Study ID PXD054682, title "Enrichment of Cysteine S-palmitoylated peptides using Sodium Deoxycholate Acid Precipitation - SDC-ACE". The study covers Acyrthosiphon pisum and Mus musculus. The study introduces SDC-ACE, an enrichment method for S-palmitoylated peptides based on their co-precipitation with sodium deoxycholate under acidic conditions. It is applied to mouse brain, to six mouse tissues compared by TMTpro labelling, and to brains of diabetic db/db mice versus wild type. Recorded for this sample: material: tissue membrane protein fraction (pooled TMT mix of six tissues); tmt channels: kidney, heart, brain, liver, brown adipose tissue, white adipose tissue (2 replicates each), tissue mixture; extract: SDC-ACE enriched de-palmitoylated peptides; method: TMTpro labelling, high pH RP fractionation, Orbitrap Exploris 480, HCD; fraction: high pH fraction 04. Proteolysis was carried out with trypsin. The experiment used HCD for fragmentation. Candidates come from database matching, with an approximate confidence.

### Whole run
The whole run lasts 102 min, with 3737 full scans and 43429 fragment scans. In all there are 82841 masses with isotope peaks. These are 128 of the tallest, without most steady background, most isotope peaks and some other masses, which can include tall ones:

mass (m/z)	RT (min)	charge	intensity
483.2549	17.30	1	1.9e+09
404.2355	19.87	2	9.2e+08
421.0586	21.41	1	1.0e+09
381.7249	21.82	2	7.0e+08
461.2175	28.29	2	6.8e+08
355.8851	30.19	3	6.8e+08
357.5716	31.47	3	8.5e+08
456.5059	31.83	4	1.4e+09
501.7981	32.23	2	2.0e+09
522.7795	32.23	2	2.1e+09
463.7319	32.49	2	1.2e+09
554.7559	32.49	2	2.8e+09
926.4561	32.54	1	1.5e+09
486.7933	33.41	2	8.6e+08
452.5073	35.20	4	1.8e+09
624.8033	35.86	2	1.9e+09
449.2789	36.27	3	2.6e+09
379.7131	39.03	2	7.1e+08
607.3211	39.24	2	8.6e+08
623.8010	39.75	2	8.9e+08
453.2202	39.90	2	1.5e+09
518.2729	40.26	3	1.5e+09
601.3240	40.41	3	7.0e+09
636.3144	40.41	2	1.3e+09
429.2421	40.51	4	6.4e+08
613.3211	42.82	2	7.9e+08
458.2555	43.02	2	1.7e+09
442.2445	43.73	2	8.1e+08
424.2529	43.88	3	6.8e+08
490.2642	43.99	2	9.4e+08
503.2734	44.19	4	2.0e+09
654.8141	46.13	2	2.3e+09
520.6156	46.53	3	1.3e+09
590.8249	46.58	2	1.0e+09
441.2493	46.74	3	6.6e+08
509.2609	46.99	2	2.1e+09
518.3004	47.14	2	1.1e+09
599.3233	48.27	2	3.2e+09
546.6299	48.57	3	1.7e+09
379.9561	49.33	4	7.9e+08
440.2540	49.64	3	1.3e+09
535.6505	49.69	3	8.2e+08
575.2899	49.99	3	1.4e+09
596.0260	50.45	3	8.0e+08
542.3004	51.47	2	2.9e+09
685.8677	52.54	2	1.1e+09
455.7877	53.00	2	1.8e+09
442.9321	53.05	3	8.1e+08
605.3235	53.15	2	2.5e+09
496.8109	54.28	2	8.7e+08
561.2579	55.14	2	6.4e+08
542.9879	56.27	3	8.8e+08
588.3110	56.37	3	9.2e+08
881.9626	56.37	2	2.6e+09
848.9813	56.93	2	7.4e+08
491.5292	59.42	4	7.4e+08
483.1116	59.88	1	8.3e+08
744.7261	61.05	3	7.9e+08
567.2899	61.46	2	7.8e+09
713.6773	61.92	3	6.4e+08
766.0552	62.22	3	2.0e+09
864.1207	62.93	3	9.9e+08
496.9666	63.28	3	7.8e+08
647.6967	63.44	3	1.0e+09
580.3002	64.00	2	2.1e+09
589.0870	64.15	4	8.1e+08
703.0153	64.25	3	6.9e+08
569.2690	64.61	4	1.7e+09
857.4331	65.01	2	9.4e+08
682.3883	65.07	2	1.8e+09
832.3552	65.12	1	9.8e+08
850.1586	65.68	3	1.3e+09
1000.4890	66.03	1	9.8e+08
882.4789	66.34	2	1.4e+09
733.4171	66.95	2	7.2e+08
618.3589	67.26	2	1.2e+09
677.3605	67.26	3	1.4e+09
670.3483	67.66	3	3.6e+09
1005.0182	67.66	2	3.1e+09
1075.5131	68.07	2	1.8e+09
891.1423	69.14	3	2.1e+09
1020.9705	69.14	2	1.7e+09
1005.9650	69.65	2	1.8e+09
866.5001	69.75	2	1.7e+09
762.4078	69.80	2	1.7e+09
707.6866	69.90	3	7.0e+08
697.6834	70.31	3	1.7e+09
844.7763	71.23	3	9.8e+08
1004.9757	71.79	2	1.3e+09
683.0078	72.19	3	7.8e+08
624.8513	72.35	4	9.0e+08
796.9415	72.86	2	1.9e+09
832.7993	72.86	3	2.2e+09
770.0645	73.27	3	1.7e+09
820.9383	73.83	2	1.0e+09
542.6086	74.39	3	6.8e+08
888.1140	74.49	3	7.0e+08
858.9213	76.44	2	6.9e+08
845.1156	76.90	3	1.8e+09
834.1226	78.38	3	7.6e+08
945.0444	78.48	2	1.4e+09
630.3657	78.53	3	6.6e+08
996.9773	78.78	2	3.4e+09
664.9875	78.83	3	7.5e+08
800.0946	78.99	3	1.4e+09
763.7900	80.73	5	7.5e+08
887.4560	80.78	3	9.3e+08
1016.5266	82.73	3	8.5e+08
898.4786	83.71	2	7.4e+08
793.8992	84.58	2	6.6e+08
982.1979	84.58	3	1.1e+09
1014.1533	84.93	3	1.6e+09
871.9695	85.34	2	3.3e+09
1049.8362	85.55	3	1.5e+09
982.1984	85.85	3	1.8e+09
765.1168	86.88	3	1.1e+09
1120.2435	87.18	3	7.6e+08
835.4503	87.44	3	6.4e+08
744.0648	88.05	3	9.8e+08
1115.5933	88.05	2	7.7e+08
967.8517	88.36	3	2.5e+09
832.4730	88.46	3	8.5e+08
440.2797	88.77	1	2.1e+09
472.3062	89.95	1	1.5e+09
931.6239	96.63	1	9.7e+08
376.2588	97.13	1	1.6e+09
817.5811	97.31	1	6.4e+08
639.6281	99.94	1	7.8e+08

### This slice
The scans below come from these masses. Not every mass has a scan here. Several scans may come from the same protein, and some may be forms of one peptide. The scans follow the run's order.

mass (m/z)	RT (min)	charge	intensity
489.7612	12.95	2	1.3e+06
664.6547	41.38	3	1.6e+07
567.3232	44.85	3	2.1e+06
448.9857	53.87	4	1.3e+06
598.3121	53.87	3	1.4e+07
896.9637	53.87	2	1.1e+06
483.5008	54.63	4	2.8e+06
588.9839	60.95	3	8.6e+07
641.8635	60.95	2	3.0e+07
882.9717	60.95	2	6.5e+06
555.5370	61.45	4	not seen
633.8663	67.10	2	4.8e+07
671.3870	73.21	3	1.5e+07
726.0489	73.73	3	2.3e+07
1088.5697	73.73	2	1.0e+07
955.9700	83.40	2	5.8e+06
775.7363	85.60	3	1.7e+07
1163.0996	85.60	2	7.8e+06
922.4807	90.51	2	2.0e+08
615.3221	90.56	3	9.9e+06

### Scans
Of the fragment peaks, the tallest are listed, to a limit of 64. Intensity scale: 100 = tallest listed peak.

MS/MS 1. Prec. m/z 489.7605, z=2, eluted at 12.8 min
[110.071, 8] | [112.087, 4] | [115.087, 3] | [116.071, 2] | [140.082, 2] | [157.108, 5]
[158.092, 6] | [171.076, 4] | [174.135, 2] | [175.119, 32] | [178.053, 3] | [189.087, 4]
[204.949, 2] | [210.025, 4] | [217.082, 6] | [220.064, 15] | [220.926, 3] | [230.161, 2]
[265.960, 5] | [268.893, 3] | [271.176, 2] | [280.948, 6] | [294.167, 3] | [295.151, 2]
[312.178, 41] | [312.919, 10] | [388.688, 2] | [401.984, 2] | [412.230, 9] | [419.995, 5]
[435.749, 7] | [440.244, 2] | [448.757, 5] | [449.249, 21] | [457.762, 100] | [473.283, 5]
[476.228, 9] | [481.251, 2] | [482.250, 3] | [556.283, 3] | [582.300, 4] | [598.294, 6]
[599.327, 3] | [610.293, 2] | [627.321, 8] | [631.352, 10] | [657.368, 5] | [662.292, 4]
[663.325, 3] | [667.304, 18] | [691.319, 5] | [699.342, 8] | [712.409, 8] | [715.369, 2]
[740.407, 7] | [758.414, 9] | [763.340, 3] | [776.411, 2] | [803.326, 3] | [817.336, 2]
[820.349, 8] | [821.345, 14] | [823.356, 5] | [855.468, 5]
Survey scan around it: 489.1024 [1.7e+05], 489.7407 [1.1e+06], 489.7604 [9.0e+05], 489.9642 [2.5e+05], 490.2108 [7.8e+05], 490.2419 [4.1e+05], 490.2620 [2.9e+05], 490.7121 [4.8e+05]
Proposed peptide: RTM(+15.99)TNALR (tentative, 60%)
Protein: 26S proteasome non-ATPase regulatory subunit 3 (Psmd3, P14685), if the peptide is right
Annotation: 175.119 = y1; 473.283 = y4; 691.319 = b6; 157.108 = y1-H2O; 158.092 = y1-NH3; 271.176 = y2-NH3; 657.368 = y6-CH4SO; 758.414 = y7-CH4SO; 556.283 = b5-CH4SO; 627.321 = b6-CH4SO; 740.407 = b7-CH4SO; 230.161 = a2; 663.325 = a6; 457.762 = precursor-CH4SO++; 481.251 = precursor-NH3++; 112.087 = imm(R-NH3)

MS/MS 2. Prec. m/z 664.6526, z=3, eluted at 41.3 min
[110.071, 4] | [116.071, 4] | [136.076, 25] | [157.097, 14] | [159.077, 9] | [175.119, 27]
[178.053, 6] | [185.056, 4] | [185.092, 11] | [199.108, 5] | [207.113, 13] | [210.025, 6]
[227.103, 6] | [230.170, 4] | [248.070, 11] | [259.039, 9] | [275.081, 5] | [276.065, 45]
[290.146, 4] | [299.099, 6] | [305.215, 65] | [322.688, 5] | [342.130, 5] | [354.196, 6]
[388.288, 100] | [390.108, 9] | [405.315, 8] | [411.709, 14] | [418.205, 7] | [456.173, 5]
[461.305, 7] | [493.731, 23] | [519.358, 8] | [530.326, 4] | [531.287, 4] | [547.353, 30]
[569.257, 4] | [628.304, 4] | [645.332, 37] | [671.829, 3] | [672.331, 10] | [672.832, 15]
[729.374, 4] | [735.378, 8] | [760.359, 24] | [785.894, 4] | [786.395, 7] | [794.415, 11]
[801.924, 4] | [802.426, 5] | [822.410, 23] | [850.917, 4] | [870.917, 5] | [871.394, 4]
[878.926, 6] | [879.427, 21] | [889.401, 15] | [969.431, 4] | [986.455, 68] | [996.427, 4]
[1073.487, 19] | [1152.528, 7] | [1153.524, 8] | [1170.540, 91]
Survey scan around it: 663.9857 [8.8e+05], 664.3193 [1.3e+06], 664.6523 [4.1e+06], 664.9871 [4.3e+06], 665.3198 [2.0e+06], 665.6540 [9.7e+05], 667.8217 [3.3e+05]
Proposed peptide: DC(+57.02)NK(+304.21)PSPEDNIQDR (firm, 99%)
Protein: Ceruloplasmin (Cp, Q61147)
Annotation: 175.119 = y1; 290.146 = y2; 418.205 = y3; 531.287 = y4; 645.332 = y5; 760.359 = y6; 889.401 = y7; 986.455 = y8; 493.731 = y8++; 1073.487 = y9; 1170.540 = y10; 801.924 = y11++; 276.065 = b2; 390.108 = b3; 822.410 = b4; 411.709 = b4++; 628.304 = y5-NH3; 871.394 = y7-H2O; 969.431 = y8-NH3; 1152.528 = y10-H2O; 248.070 = a2; 794.415 = a4; 157.097 = internal PS-CO; 185.092 = internal PS; 199.108 = internal PE-CO; 227.103 = internal PE; 275.081 = internal C(+57.02)N; 342.130 = internal PED; 456.173 = internal PEDN; 519.358 = internal NK(+304.21)-CO; 547.353 = internal NK(+304.21); 569.257 = internal PEDNI; 305.215 = tag ion; 802.426 = y11++ isotope; 1153.524 = y10-H2O isotope

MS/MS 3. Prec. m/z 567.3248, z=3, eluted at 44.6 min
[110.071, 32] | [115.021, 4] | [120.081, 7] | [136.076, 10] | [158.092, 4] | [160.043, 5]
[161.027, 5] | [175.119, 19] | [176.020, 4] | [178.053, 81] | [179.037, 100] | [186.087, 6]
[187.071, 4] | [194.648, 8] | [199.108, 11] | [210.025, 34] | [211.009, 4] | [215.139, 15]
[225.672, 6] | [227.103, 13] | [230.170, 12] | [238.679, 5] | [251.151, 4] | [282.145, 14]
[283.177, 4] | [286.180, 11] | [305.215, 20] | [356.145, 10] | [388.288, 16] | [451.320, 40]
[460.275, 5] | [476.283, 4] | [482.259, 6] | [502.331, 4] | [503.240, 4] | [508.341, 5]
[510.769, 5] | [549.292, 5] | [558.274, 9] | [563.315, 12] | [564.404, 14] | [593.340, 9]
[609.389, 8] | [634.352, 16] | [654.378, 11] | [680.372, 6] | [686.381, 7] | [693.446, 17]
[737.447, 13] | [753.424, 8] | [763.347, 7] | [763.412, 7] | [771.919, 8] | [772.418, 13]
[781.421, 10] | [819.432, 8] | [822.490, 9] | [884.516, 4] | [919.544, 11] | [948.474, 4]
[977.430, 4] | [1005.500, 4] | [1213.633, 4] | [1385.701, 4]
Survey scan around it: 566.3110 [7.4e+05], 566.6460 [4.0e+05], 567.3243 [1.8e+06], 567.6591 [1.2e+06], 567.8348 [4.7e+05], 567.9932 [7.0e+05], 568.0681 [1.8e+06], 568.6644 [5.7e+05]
Proposed peptide: K(+304.21)C(+57.02)STPEEIK(+304.21) (good, 90%); else (+304.21)-KC(+57.02)STPEEIK(+304.21) (speculative, 5%)
Protein: Destrin (Dstn, Q9R0P5)
Annotation (top candidate): 451.320 = y1; 564.404 = y2; 693.446 = y3; 822.490 = y4; 919.544 = y5; 460.275 = y5++; 593.340 = b2; 680.372 = b3; 781.421 = b4; 763.412 = b4-H2O; 753.424 = a4; 305.215 = tag ion

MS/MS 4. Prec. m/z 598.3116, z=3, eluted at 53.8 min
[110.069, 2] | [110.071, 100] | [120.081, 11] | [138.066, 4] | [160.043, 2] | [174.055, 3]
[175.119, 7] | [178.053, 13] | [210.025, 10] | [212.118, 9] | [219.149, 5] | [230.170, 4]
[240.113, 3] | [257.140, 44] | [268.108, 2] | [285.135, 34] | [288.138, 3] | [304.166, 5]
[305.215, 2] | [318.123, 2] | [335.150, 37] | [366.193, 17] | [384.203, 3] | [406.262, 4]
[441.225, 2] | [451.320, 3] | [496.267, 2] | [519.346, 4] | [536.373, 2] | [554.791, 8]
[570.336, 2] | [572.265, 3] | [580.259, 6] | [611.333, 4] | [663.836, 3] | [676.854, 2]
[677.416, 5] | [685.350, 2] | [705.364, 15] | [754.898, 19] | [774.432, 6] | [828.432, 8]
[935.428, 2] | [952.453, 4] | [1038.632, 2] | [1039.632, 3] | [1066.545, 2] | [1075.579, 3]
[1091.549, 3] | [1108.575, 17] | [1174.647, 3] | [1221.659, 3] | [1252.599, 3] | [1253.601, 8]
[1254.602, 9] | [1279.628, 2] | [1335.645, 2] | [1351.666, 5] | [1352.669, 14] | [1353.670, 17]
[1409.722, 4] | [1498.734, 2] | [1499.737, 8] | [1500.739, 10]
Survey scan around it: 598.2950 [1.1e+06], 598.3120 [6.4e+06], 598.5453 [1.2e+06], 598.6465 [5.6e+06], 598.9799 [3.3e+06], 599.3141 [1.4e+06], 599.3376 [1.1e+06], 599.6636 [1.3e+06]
Proposed peptide: HFVGMLPEK(+304.21)DC(+57.02)R (firm, 99%)
Protein: Destrin (Dstn, Q9R0P5)
Annotation: 175.119 = y1; 335.150 = y2; 1108.575 = y6; 554.791 = y6++; 1221.659 = y7; 611.333 = y7++; 676.854 = y8++; 1409.722 = y9; 705.364 = y9++; 754.898 = y10++; 828.432 = y11++; 285.135 = b2; 384.203 = b3; 441.225 = b4; 572.265 = b5; 685.350 = b6; 318.123 = y2-NH3; 1091.549 = y6-NH3; 366.193 = b3-H2O; 257.140 = a2; 288.138 = internal VGM; 304.166 = internal FVG; 774.432 = internal PEK(+304.21)D; 110.071 = imm(H); 120.081 = imm(F); 305.215 = tag ion

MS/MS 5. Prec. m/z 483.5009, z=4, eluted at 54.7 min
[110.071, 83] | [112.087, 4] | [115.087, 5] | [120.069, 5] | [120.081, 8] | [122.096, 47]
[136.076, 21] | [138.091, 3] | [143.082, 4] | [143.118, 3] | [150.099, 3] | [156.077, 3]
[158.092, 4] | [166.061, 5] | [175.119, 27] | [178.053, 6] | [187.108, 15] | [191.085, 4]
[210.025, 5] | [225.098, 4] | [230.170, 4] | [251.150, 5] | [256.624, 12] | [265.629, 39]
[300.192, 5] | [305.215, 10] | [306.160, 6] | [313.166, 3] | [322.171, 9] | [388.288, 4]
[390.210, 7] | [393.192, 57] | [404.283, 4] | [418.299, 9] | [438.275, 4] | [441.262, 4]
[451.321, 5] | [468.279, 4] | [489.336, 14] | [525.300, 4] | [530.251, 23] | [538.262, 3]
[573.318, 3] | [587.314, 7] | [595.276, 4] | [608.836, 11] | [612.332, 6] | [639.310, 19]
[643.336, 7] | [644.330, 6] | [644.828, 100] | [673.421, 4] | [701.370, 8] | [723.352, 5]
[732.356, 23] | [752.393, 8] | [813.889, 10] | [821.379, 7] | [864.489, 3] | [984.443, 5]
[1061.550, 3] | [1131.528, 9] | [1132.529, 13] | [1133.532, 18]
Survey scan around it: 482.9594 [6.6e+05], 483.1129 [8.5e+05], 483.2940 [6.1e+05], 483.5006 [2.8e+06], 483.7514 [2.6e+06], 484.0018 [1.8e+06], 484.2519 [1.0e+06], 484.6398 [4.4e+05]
Proposed peptide: (+304.21)-YGSIRYEDIHSMR (firm, 99%)
Protein: TBC1 domain family member 8B (Tbc1d8b, A3KGB4)
Annotation: 175.119 = y1; 306.160 = y2; 393.192 = y3; 530.251 = y4; 265.629 = y4++; 643.336 = y5; 322.171 = y5++; 732.356 = y12++; 468.279 = b1; 525.300 = b2; 612.332 = b3; 441.262 = b5++; 587.314 = b7++; 644.828 = b8++; 701.370 = b9++; 158.092 = y1-NH3; 256.624 = y4-H2O++; 313.166 = y5-H2O++; 595.276 = y9-NH3++; 723.352 = y12-H2O++; 864.489 = b5-NH3; 644.330 = precursor+++; 225.098 = internal HS; 251.150 = internal IH; 110.071 = imm(H); 112.087 = imm(R-NH3); 136.076 = imm(Y); 305.215 = tag ion

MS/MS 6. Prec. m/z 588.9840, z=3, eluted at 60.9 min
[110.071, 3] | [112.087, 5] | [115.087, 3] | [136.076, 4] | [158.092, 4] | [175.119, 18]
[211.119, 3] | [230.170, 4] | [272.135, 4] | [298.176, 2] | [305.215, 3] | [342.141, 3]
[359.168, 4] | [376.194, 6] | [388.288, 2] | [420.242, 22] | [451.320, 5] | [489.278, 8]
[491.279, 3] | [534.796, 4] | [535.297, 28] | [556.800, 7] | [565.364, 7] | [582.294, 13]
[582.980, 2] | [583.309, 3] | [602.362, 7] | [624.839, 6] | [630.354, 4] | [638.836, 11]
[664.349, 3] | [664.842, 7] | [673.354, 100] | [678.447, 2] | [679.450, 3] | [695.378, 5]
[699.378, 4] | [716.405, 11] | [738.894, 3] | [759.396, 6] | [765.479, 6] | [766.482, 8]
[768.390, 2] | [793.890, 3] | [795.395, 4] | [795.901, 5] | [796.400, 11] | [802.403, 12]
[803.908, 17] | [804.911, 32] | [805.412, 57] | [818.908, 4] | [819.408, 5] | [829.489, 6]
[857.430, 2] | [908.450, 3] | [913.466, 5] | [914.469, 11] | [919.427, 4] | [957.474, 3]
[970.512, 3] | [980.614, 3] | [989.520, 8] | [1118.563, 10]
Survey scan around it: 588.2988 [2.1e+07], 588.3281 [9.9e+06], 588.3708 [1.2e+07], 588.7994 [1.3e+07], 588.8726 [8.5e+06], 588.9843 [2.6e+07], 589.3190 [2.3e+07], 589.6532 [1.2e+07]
Proposed peptide: (+304.21)-DAREC(+57.02)LNLLSNR (firm, 99%)
Protein: Metaxin (Mtx3, D3YTP3)
Annotation: 175.119 = y1; 376.194 = y3; 489.278 = y4; 602.362 = y5; 716.405 = y6; 829.489 = y7; 989.520 = y8; 1118.563 = y9; 673.354 = y11++; 420.242 = b1; 491.279 = b2; 582.294 = b7++; 638.836 = b8++; 695.378 = b9++; 738.894 = b10++; 158.092 = y1-NH3; 272.135 = y2-NH3; 359.168 = y3-NH3; 699.378 = y6-NH3; 664.349 = y11-H2O++; 664.842 = y11-NH3++; 630.354 = b3-NH3; 759.396 = b4-NH3; 919.427 = b5-NH3; 582.980 = precursor-H2O+++; 583.309 = precursor-NH3+++; 112.087 = imm(R-NH3); 305.215 = tag ion

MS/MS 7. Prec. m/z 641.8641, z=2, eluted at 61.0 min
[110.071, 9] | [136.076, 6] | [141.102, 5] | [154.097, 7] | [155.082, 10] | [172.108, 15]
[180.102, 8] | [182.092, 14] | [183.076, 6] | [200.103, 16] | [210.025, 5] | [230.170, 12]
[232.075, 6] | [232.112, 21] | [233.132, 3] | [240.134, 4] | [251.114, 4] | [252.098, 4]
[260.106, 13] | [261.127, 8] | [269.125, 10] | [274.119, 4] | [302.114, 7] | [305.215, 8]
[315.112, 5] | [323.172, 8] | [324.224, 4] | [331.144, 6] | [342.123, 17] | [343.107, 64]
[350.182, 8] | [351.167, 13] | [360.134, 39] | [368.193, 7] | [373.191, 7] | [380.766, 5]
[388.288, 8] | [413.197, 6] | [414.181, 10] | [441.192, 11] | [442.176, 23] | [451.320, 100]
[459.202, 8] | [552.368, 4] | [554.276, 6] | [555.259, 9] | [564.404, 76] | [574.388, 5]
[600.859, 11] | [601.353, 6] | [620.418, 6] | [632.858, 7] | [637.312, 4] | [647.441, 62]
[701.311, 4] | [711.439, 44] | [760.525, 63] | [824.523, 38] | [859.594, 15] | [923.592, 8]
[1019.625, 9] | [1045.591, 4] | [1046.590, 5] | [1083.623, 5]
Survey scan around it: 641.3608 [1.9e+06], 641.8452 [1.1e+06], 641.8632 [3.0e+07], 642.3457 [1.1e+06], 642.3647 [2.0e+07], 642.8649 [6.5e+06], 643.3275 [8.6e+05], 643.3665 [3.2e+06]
Proposed peptide: QAC(+57.02)VLM(+15.99)IK(+304.21) (firm, 99%)
Protein: Myosin-9 (Myh9, Q8VDD5)
Annotation: 451.320 = y1; 564.404 = y2; 711.439 = y3; 824.523 = y4; 923.592 = y5; 1083.623 = y6; 200.103 = b2; 360.134 = b3; 459.202 = b4; 647.441 = y3-CH4SO; 760.525 = y4-CH4SO; 859.594 = y5-CH4SO; 1019.625 = y6-CH4SO; 182.092 = b2-H2O; 183.076 = b2-NH3; 342.123 = b3-H2O; 343.107 = b3-NH3; 441.192 = b4-H2O; 442.176 = b4-NH3; 554.276 = b5-H2O; 555.259 = b5-NH3; 701.311 = b6-H2O; 172.108 = a2; 632.858 = precursor-H2O++; 232.075 = internal AC(+57.02); 232.112 = internal C(+57.02)V-CO; 233.132 = internal LM(+15.99)-CO; 260.106 = internal C(+57.02)V; 261.127 = internal LM(+15.99); 331.144 = internal AC(+57.02)V; 373.191 = internal C(+57.02)VL; 305.215 = tag ion

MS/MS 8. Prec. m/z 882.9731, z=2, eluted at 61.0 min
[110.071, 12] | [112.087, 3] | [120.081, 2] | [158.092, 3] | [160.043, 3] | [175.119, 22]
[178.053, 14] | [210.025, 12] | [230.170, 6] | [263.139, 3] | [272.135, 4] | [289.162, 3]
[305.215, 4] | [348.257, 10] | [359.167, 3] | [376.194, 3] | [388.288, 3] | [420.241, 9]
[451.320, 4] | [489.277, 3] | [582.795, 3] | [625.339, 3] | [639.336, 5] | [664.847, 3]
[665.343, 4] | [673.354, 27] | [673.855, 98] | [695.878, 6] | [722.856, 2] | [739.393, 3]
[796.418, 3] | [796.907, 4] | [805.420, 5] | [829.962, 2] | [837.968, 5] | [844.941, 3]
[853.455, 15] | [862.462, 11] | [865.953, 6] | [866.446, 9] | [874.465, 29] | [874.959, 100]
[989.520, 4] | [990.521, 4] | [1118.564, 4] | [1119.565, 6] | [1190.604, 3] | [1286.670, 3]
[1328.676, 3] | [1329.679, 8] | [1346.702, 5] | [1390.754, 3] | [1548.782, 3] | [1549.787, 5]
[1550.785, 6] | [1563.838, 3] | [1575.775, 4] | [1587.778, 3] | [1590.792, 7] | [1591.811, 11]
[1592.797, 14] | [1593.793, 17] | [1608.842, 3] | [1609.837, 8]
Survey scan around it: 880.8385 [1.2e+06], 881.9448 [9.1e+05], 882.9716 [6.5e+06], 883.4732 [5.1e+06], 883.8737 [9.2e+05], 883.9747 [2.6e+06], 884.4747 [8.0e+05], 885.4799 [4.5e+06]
Same neutral mass as scan 6, at another charge and at about the same time. Shared peaks include that scan's b1, y1, y3, y4, y8, y9 and y11++.
Proposed peptide: (+304.21)-DAREC(+57.02)LNLLSNR (firm, 99%)
Protein: Metaxin (Mtx3, D3YTP3)
Annotation: 175.119 = y1; 289.162 = y2; 376.194 = y3; 489.277 = y4; 989.520 = y8; 1118.564 = y9; 673.354 = y11++; 420.241 = b1; 158.092 = y1-NH3; 272.135 = y2-NH3; 359.167 = y3-NH3; 1328.676 = y11-NH3; 664.847 = y11-NH3++; 874.465 = precursor-NH3++; 112.087 = imm(R-NH3); 305.215 = tag ion; 665.343 = y11-NH3++ isotope; 990.521 = y8 isotope

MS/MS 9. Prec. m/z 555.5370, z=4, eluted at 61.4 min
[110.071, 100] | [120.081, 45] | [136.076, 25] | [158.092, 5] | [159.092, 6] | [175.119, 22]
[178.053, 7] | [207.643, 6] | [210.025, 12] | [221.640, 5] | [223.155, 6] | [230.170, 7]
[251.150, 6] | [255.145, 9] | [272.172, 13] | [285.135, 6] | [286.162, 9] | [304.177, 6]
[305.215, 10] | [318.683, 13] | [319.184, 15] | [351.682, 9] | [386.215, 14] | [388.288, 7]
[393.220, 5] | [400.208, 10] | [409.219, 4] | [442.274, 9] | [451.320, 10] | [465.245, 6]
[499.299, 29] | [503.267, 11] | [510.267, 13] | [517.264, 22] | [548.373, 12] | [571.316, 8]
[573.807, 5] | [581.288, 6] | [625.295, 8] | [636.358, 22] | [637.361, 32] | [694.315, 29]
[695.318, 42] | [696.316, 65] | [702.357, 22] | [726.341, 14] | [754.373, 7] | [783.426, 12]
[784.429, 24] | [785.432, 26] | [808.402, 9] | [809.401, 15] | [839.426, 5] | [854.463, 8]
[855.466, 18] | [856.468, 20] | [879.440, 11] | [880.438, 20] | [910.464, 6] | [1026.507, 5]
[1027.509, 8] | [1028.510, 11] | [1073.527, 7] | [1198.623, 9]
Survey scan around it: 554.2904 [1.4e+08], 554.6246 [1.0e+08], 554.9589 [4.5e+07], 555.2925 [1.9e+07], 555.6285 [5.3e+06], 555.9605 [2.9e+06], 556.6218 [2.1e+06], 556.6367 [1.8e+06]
Proposed peptide: (+304.21)-HEMPPHIYAITDTAYR (firm, 99%)
Protein: Myosin-9 (Myh9, Q8VDD5)
Annotation: 175.119 = y1; 409.219 = y3; 510.267 = y4; 625.295 = y5; 726.341 = y6; 839.426 = y7; 910.464 = y8; 1073.527 = y9; 442.274 = b1; 221.640 = b1++; 571.316 = b2; 286.162 = b2++; 702.357 = b3; 351.682 = b3++; 400.208 = b4++; 517.264 = b6++; 573.807 = b7++; 158.092 = y1-NH3; 110.071 = imm(H); 136.076 = imm(Y); 305.215 = tag ion
Likely also present: (+304.21)-C(+57.02)GGDIAFHLNPR (3+), giving 272.172 = y2; 386.215 = y3; 499.299 = y4; 636.358 = y5; 694.315 = b4; 783.426 = y6; 854.463 = y7

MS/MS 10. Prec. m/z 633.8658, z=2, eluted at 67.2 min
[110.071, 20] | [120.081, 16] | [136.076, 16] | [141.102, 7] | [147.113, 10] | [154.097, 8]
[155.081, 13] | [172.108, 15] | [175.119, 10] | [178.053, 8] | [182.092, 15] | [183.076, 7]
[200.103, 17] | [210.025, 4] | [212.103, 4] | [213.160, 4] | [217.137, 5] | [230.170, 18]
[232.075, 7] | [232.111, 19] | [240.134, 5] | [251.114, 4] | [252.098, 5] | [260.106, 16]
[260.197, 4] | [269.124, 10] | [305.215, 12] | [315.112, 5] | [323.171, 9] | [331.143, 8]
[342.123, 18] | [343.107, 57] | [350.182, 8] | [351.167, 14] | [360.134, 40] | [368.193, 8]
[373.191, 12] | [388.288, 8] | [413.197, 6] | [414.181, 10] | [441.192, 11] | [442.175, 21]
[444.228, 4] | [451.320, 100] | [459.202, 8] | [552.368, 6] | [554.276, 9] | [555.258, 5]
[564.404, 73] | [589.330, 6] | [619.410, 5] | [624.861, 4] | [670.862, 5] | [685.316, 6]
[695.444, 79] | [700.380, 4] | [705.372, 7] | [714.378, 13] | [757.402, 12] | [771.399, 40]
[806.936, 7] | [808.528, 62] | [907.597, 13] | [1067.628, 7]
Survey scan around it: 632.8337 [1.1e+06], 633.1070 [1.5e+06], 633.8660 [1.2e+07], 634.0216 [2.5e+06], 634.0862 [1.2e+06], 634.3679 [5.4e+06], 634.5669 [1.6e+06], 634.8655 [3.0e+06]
Compared with scan 7, the neutral mass is about 16.00 Da lighter. Shared peaks include scan 7's b2, b3, b4, y1 and y2. Shifted by that mass: that scan's y3 to 695.444, y4 to 808.528, y5 to 907.597, y6 to 1067.628.
Proposed peptide: QAC(+57.02)VLMIK(+304.21) (firm, 99%)
Protein: Myosin-9 (Myh9, Q8VDD5)
Annotation: 451.320 = y1; 564.404 = y2; 695.444 = y3; 808.528 = y4; 907.597 = y5; 1067.628 = y6; 200.103 = b2; 360.134 = b3; 459.202 = b4; 182.092 = b2-H2O; 183.076 = b2-NH3; 342.123 = b3-H2O; 343.107 = b3-NH3; 441.192 = b4-H2O; 442.175 = b4-NH3; 554.276 = b5-H2O; 555.258 = b5-NH3; 685.316 = b6-H2O; 172.108 = a2; 624.861 = precursor-H2O++; 213.160 = internal VL; 232.075 = internal AC(+57.02); 232.111 = internal C(+57.02)V-CO; 260.106 = internal C(+57.02)V; 331.143 = internal AC(+57.02)V; 373.191 = internal C(+57.02)VL; 444.228 = internal AC(+57.02)VL; 305.215 = tag ion

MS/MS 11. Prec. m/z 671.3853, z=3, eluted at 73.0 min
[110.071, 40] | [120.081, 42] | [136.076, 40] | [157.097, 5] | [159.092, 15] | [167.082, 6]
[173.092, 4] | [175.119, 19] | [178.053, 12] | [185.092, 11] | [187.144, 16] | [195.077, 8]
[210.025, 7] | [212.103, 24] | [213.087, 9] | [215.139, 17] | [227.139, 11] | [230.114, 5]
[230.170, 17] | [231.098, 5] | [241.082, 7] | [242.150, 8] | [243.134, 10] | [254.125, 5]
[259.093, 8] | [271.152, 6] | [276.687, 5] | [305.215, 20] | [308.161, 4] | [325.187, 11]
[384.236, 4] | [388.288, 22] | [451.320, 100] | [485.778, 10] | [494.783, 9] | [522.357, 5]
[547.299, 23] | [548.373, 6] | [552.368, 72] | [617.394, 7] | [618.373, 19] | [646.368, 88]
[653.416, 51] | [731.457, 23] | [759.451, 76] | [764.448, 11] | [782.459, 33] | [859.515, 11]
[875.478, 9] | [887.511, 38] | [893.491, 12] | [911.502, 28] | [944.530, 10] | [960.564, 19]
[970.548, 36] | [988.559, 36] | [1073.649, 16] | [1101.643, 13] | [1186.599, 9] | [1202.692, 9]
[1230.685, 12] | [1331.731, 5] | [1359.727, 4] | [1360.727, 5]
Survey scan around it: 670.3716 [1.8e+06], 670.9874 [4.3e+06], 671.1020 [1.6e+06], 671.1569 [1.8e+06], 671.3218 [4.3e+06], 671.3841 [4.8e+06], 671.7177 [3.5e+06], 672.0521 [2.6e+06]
Proposed peptide: NRLYVIQTLEETTK(+304.21) (firm, 99%)
Protein: TBC1 domain family member 8B (Tbc1d8b, A3KGB4)
Annotation: 451.320 = y1; 552.368 = y2; 276.687 = y2++; 653.416 = y3; 782.459 = y4; 911.502 = y5; 271.152 = b2; 384.236 = b3; 547.299 = b4; 646.368 = b5; 759.451 = b6; 887.511 = b7; 988.559 = b8; 494.783 = b8++; 1101.643 = b9; 1230.685 = b10; 1359.727 = b11; 764.448 = y4-H2O; 893.491 = y5-H2O; 254.125 = b2-NH3; 970.548 = b8-H2O; 485.778 = b8-H2O++; 618.373 = a5; 731.457 = a6; 859.515 = a7; 960.564 = a8; 1073.649 = a9; 1202.692 = a10; 1331.731 = a11; 187.144 = internal TL-CO; 212.103 = internal QT-H2O; 213.087 = internal ET-H2O; 215.139 = internal TL; 230.114 = internal QT; 231.098 = internal ET; 241.082 = internal EE-H2O; 242.150 = internal IQ; 243.134 = internal LE; 259.093 = internal EE; 136.076 = imm(Y); 305.215 = tag ion; 1360.727 = b11 isotope

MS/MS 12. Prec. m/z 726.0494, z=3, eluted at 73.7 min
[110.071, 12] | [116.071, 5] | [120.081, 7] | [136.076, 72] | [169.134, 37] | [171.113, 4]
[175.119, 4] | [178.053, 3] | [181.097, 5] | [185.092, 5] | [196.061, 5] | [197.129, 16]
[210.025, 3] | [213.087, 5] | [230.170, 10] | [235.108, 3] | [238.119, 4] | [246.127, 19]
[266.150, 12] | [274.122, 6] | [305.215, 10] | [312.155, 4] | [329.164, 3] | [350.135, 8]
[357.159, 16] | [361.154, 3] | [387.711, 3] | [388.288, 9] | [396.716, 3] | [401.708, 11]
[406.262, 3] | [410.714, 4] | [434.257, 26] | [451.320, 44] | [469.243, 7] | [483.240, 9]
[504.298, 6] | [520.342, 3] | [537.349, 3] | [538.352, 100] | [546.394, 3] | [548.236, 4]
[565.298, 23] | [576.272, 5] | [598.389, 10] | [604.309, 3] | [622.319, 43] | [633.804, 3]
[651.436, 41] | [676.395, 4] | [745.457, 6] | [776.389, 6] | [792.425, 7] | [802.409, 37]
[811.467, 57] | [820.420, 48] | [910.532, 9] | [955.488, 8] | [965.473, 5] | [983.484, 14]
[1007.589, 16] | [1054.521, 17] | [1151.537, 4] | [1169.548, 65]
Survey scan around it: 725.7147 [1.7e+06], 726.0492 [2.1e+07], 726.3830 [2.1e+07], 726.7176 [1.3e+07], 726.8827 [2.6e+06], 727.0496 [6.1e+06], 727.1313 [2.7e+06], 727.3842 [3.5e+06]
Proposed peptide: (+304.21)-EMGPTYADPVC(+57.02)LSK(+304.21) (firm, 99%)
Protein: Ceruloplasmin (Cp, Q61147)
Annotation: 451.320 = y1; 538.352 = y2; 651.436 = y3; 811.467 = y4; 910.532 = y5; 1007.589 = y6; 504.298 = y6++; 434.257 = b1; 565.298 = b2; 622.319 = b3; 820.420 = b5; 983.484 = b6; 1054.521 = b7; 1169.548 = b8; 520.342 = y2-H2O; 604.309 = b3-H2O; 802.409 = b5-H2O; 965.473 = b6-H2O; 1151.537 = b8-H2O; 406.262 = a1; 792.425 = a5; 955.488 = a6; 169.134 = internal PV-CO; 185.092 = internal DP-CO; 197.129 = internal PV; 213.087 = internal DP; 235.108 = internal YA; 246.127 = internal C(+57.02)L-CO; 274.122 = internal C(+57.02)L; 312.155 = internal DPV; 350.135 = internal YAD; 357.159 = internal PVC(+57.02); 361.154 = internal C(+57.02)LS; 548.236 = internal PTYAD; 136.076 = imm(Y); 305.215 = tag ion

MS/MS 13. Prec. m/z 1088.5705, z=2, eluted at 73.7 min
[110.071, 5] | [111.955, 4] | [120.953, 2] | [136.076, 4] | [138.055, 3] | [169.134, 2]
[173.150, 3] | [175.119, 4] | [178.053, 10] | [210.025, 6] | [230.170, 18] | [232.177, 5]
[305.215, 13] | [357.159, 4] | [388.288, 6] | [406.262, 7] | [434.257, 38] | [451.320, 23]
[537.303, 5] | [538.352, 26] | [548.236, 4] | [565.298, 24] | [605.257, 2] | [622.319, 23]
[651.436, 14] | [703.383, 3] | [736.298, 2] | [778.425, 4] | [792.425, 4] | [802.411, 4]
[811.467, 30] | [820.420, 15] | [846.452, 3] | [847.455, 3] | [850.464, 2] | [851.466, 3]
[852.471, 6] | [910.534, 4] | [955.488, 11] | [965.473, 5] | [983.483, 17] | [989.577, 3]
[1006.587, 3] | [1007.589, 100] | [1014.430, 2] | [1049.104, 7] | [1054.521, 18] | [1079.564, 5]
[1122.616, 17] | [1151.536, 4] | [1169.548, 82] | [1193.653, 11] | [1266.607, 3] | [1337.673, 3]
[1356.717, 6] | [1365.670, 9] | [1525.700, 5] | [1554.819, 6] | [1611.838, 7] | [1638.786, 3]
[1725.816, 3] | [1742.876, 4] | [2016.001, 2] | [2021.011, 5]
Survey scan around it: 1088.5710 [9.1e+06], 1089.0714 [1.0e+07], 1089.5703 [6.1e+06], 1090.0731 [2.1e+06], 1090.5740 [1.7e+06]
Same neutral mass as scan 12, in a different charge state and at about the same time. The peaks in common include scan 12's b7, b8, y1, y2, y3, y4, y5 and y6.
Proposed peptide: (+304.21)-EMGPTYADPVC(+57.02)LSK(+304.21) (firm, 99%)
Protein: Ceruloplasmin (Cp, Q61147)
Annotation: 451.320 = y1; 538.352 = y2; 651.436 = y3; 811.467 = y4; 910.534 = y5; 1007.589 = y6; 1122.616 = y7; 1193.653 = y8; 1356.717 = y9; 1554.819 = y11; 1611.838 = y12; 1742.876 = y13; 434.257 = b1; 565.298 = b2; 622.319 = b3; 820.420 = b5; 983.483 = b6; 1054.521 = b7; 1169.548 = b8; 1266.607 = b9; 1365.670 = b10; 1525.700 = b11; 1638.786 = b12; 1725.816 = b13; 989.577 = y6-H2O; 802.411 = b5-H2O; 965.473 = b6-H2O; 1151.536 = b8-H2O; 406.262 = a1; 537.303 = a2; 792.425 = a5; 955.488 = a6; 1337.673 = a10; 1079.564 = precursor-H2O++; 357.159 = internal PVC(+57.02); 548.236 = internal PTYAD; 136.076 = imm(Y); 305.215 = tag ion

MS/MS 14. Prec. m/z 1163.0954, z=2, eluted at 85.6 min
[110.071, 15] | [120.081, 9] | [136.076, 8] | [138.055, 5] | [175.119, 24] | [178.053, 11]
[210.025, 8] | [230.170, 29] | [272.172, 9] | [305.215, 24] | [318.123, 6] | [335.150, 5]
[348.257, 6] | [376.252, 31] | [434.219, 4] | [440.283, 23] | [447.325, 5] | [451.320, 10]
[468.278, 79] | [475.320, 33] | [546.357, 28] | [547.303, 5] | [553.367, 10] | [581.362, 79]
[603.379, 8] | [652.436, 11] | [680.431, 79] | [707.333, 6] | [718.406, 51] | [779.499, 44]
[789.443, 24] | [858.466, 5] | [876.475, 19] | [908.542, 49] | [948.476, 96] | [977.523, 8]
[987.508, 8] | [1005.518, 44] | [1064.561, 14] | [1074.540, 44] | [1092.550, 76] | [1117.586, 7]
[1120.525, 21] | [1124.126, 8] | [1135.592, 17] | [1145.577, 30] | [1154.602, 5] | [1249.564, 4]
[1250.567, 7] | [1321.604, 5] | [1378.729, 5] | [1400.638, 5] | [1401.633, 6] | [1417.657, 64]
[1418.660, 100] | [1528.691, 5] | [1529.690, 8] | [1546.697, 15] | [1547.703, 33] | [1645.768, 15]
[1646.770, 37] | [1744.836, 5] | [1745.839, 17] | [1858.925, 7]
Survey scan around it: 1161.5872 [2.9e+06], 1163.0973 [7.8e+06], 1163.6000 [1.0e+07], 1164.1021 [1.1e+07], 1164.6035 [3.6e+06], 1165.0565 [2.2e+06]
Proposed peptide: (+304.21)-YLVVEPAEGDGALC(+57.02)LVC(+57.02)R (firm, 99%)
Protein: EPM2A-interacting protein 1 (Epm2aip1, Q8VEH5)
Annotation: 175.119 = y1; 335.150 = y2; 434.219 = y3; 547.303 = y4; 707.333 = y5; 948.476 = y8; 1120.525 = y10; 1249.564 = y11; 1417.657 = y13; 1546.697 = y14; 1645.768 = y15; 1744.836 = y16; 468.278 = b1; 581.362 = b2; 680.431 = b3; 779.499 = b4; 908.542 = b5; 318.123 = y2-NH3; 1400.638 = y13-NH3; 1528.691 = y14-H2O; 440.283 = a1; 553.367 = a2; 652.436 = a3; 136.076 = imm(Y); 305.215 = tag ion; 1401.633 = y13-NH3 isotope; 1418.660 = y13 isotope; 1529.690 = y14-H2O isotope

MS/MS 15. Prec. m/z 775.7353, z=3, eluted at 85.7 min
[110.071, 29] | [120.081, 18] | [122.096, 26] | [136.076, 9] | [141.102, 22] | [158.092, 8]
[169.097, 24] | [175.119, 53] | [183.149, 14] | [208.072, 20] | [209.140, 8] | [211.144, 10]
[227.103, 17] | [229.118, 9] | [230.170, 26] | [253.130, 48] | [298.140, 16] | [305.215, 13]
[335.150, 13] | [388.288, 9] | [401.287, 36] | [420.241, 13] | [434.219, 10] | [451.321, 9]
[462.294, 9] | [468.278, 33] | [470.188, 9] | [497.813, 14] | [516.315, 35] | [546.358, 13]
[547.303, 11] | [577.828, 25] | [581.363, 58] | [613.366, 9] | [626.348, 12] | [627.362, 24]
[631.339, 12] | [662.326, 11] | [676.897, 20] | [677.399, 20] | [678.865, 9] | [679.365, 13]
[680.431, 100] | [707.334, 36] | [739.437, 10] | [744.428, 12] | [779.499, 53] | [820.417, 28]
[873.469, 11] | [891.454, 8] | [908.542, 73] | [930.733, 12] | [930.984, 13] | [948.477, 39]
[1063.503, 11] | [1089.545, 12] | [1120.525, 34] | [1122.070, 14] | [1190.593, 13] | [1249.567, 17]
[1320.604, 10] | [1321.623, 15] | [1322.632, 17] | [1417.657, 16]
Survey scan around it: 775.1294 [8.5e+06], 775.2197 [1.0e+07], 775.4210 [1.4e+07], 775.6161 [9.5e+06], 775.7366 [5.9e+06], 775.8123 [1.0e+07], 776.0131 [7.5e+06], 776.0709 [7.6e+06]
The same neutral mass as scan 14, in a different charge state and at about the same time. Shared peaks include scan 14's y2, y3, y4, y5, y8, y10, y11 and y13.
Proposed peptide: (+304.21)-YLVVEPAEGDGALC(+57.02)LVC(+57.02)R (firm, 99%)
Protein: EPM2A-interacting protein 1 (Epm2aip1, Q8VEH5)
Annotation: 175.119 = y1; 335.150 = y2; 434.219 = y3; 547.303 = y4; 707.334 = y5; 820.417 = y6; 891.454 = y7; 948.477 = y8; 1063.503 = y9; 1120.525 = y10; 1249.567 = y11; 1320.604 = y12; 1417.657 = y13; 468.278 = b1; 581.363 = b2; 680.431 = b3; 779.499 = b4; 908.542 = b5; 158.092 = y1-NH3; 141.102 = internal PA-CO; 169.097 = internal PA; 227.103 = internal EP; 229.118 = internal VE; 298.140 = internal EPA; 470.188 = internal PAEGD; 136.076 = imm(Y); 305.215 = tag ion

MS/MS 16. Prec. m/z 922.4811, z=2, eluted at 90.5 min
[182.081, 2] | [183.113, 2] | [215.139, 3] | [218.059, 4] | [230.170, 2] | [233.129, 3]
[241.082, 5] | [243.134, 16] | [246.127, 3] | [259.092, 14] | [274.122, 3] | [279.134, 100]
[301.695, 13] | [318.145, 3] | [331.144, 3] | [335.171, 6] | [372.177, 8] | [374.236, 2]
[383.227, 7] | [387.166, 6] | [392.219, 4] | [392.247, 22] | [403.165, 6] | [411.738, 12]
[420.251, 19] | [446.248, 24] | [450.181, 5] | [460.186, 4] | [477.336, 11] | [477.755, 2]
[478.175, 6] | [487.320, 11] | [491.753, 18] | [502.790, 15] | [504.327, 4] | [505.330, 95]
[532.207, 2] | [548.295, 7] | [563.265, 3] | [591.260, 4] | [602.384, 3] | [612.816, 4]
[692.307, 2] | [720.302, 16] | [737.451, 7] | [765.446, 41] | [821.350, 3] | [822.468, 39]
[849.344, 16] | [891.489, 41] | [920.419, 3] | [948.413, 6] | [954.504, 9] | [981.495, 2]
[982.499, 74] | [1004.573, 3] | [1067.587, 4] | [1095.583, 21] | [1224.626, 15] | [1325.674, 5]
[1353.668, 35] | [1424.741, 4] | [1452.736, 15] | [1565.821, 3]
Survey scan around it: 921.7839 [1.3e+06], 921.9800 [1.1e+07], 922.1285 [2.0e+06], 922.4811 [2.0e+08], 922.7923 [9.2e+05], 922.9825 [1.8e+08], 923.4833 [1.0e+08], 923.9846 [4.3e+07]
Proposed peptide: (+304.21)-SIPYGC(+57.02)LEEVIPY (firm, 99%)
Protein: Hydroxyproline dehydrogenase (Prodh2, Q8VCZ9)
Annotation: 182.081 = y1; 279.134 = y2; 392.219 = y3; 392.247 = b1; 505.330 = b2; 602.384 = b3; 765.446 = b4; 822.468 = b5; 982.499 = b6; 1095.583 = b7; 1224.626 = b8; 1353.668 = b9; 1452.736 = b10; 1565.821 = b11; 487.320 = b2-H2O; 477.336 = a2; 737.451 = a4; 954.504 = a6; 1067.587 = a7; 1325.674 = a9; 1424.741 = a10; 215.139 = internal LE-CO; 218.059 = internal GC(+57.02); 241.082 = internal EE-H2O; 243.134 = internal LE; 246.127 = internal C(+57.02)L-CO; 259.092 = internal EE; 274.122 = internal C(+57.02)L; 318.145 = internal PYG; 331.144 = internal GC(+57.02)L; 372.177 = internal LEE; 403.165 = internal C(+57.02)LE; 460.186 = internal GC(+57.02)LE; 478.175 = internal PYGC(+57.02); 532.207 = internal C(+57.02)LEE; 591.260 = internal PYGC(+57.02)L; 720.302 = internal PYGC(+57.02)LE

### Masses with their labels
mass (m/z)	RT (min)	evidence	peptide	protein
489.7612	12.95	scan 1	RTM(+15.99)TNALR (uncertain)	Psmd3, if the peptide is right
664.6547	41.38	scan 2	DC(+57.02)NK(+304.21)PSPEDNIQDR	Cp
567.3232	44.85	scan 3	K(+304.21)C(+57.02)STPEEIK(+304.21) (site uncertain)	Dstn
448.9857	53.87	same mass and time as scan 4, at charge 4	HFVGMLPEK(+304.21)DC(+57.02)R	Dstn
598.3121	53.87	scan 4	HFVGMLPEK(+304.21)DC(+57.02)R	Dstn
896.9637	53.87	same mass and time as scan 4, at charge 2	HFVGMLPEK(+304.21)DC(+57.02)R	Dstn
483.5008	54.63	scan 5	(+304.21)-YGSIRYEDIHSMR	Tbc1d8b
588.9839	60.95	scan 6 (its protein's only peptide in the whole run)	(+304.21)-DAREC(+57.02)LNLLSNR	Mtx3 (rests on one peptide)
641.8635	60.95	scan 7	QAC(+57.02)VLM(+15.99)IK(+304.21)	Myh9
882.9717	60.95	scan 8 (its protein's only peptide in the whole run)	(+304.21)-DAREC(+57.02)LNLLSNR	Mtx3 (rests on one peptide)
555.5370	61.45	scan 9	(+304.21)-HEMPPHIYAITDTAYR	Myh9
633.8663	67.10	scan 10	QAC(+57.02)VLMIK(+304.21)	Myh9
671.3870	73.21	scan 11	NRLYVIQTLEETTK(+304.21)	Tbc1d8b
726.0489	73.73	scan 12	(+304.21)-EMGPTYADPVC(+57.02)LSK(+304.21)	Cp
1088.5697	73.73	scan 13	(+304.21)-EMGPTYADPVC(+57.02)LSK(+304.21)	Cp
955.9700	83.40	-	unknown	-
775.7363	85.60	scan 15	(+304.21)-YLVVEPAEGDGALC(+57.02)LVC(+57.02)R	Epm2aip1
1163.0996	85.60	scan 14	(+304.21)-YLVVEPAEGDGALC(+57.02)LVC(+57.02)R	Epm2aip1
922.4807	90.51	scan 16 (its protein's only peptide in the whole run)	(+304.21)-SIPYGC(+57.02)LEEVIPY	Prodh2 (rests on one peptide)
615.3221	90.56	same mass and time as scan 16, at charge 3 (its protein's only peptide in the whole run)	(+304.21)-SIPYGC(+57.02)LEEVIPY	Prodh2 (rests on one peptide)

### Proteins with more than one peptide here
- Scans 2, 12 and 13: 2 peptides of Ceruloplasmin (Cp, Q61147). These scans cover residues 355-368 and 519-532 of its 1061 residues.
- Scans 3 and 4: 2 peptides of Destrin (Dstn, Q9R0P5). These scans cover residues 22-30 and 70-81 of its 165 residues.
- Scans 5 and 11: 2 peptides of TBC1 domain family member 8B (Tbc1d8b, A3KGB4). These scans cover residues 752-764 and 767-780 of its 1114 residues.
- Scans 7, 9 and 10: 2 peptides of Myosin-9 (Myh9, Q8VDD5). These scans cover residues 144-159 and 738-745 of its 1960 residues.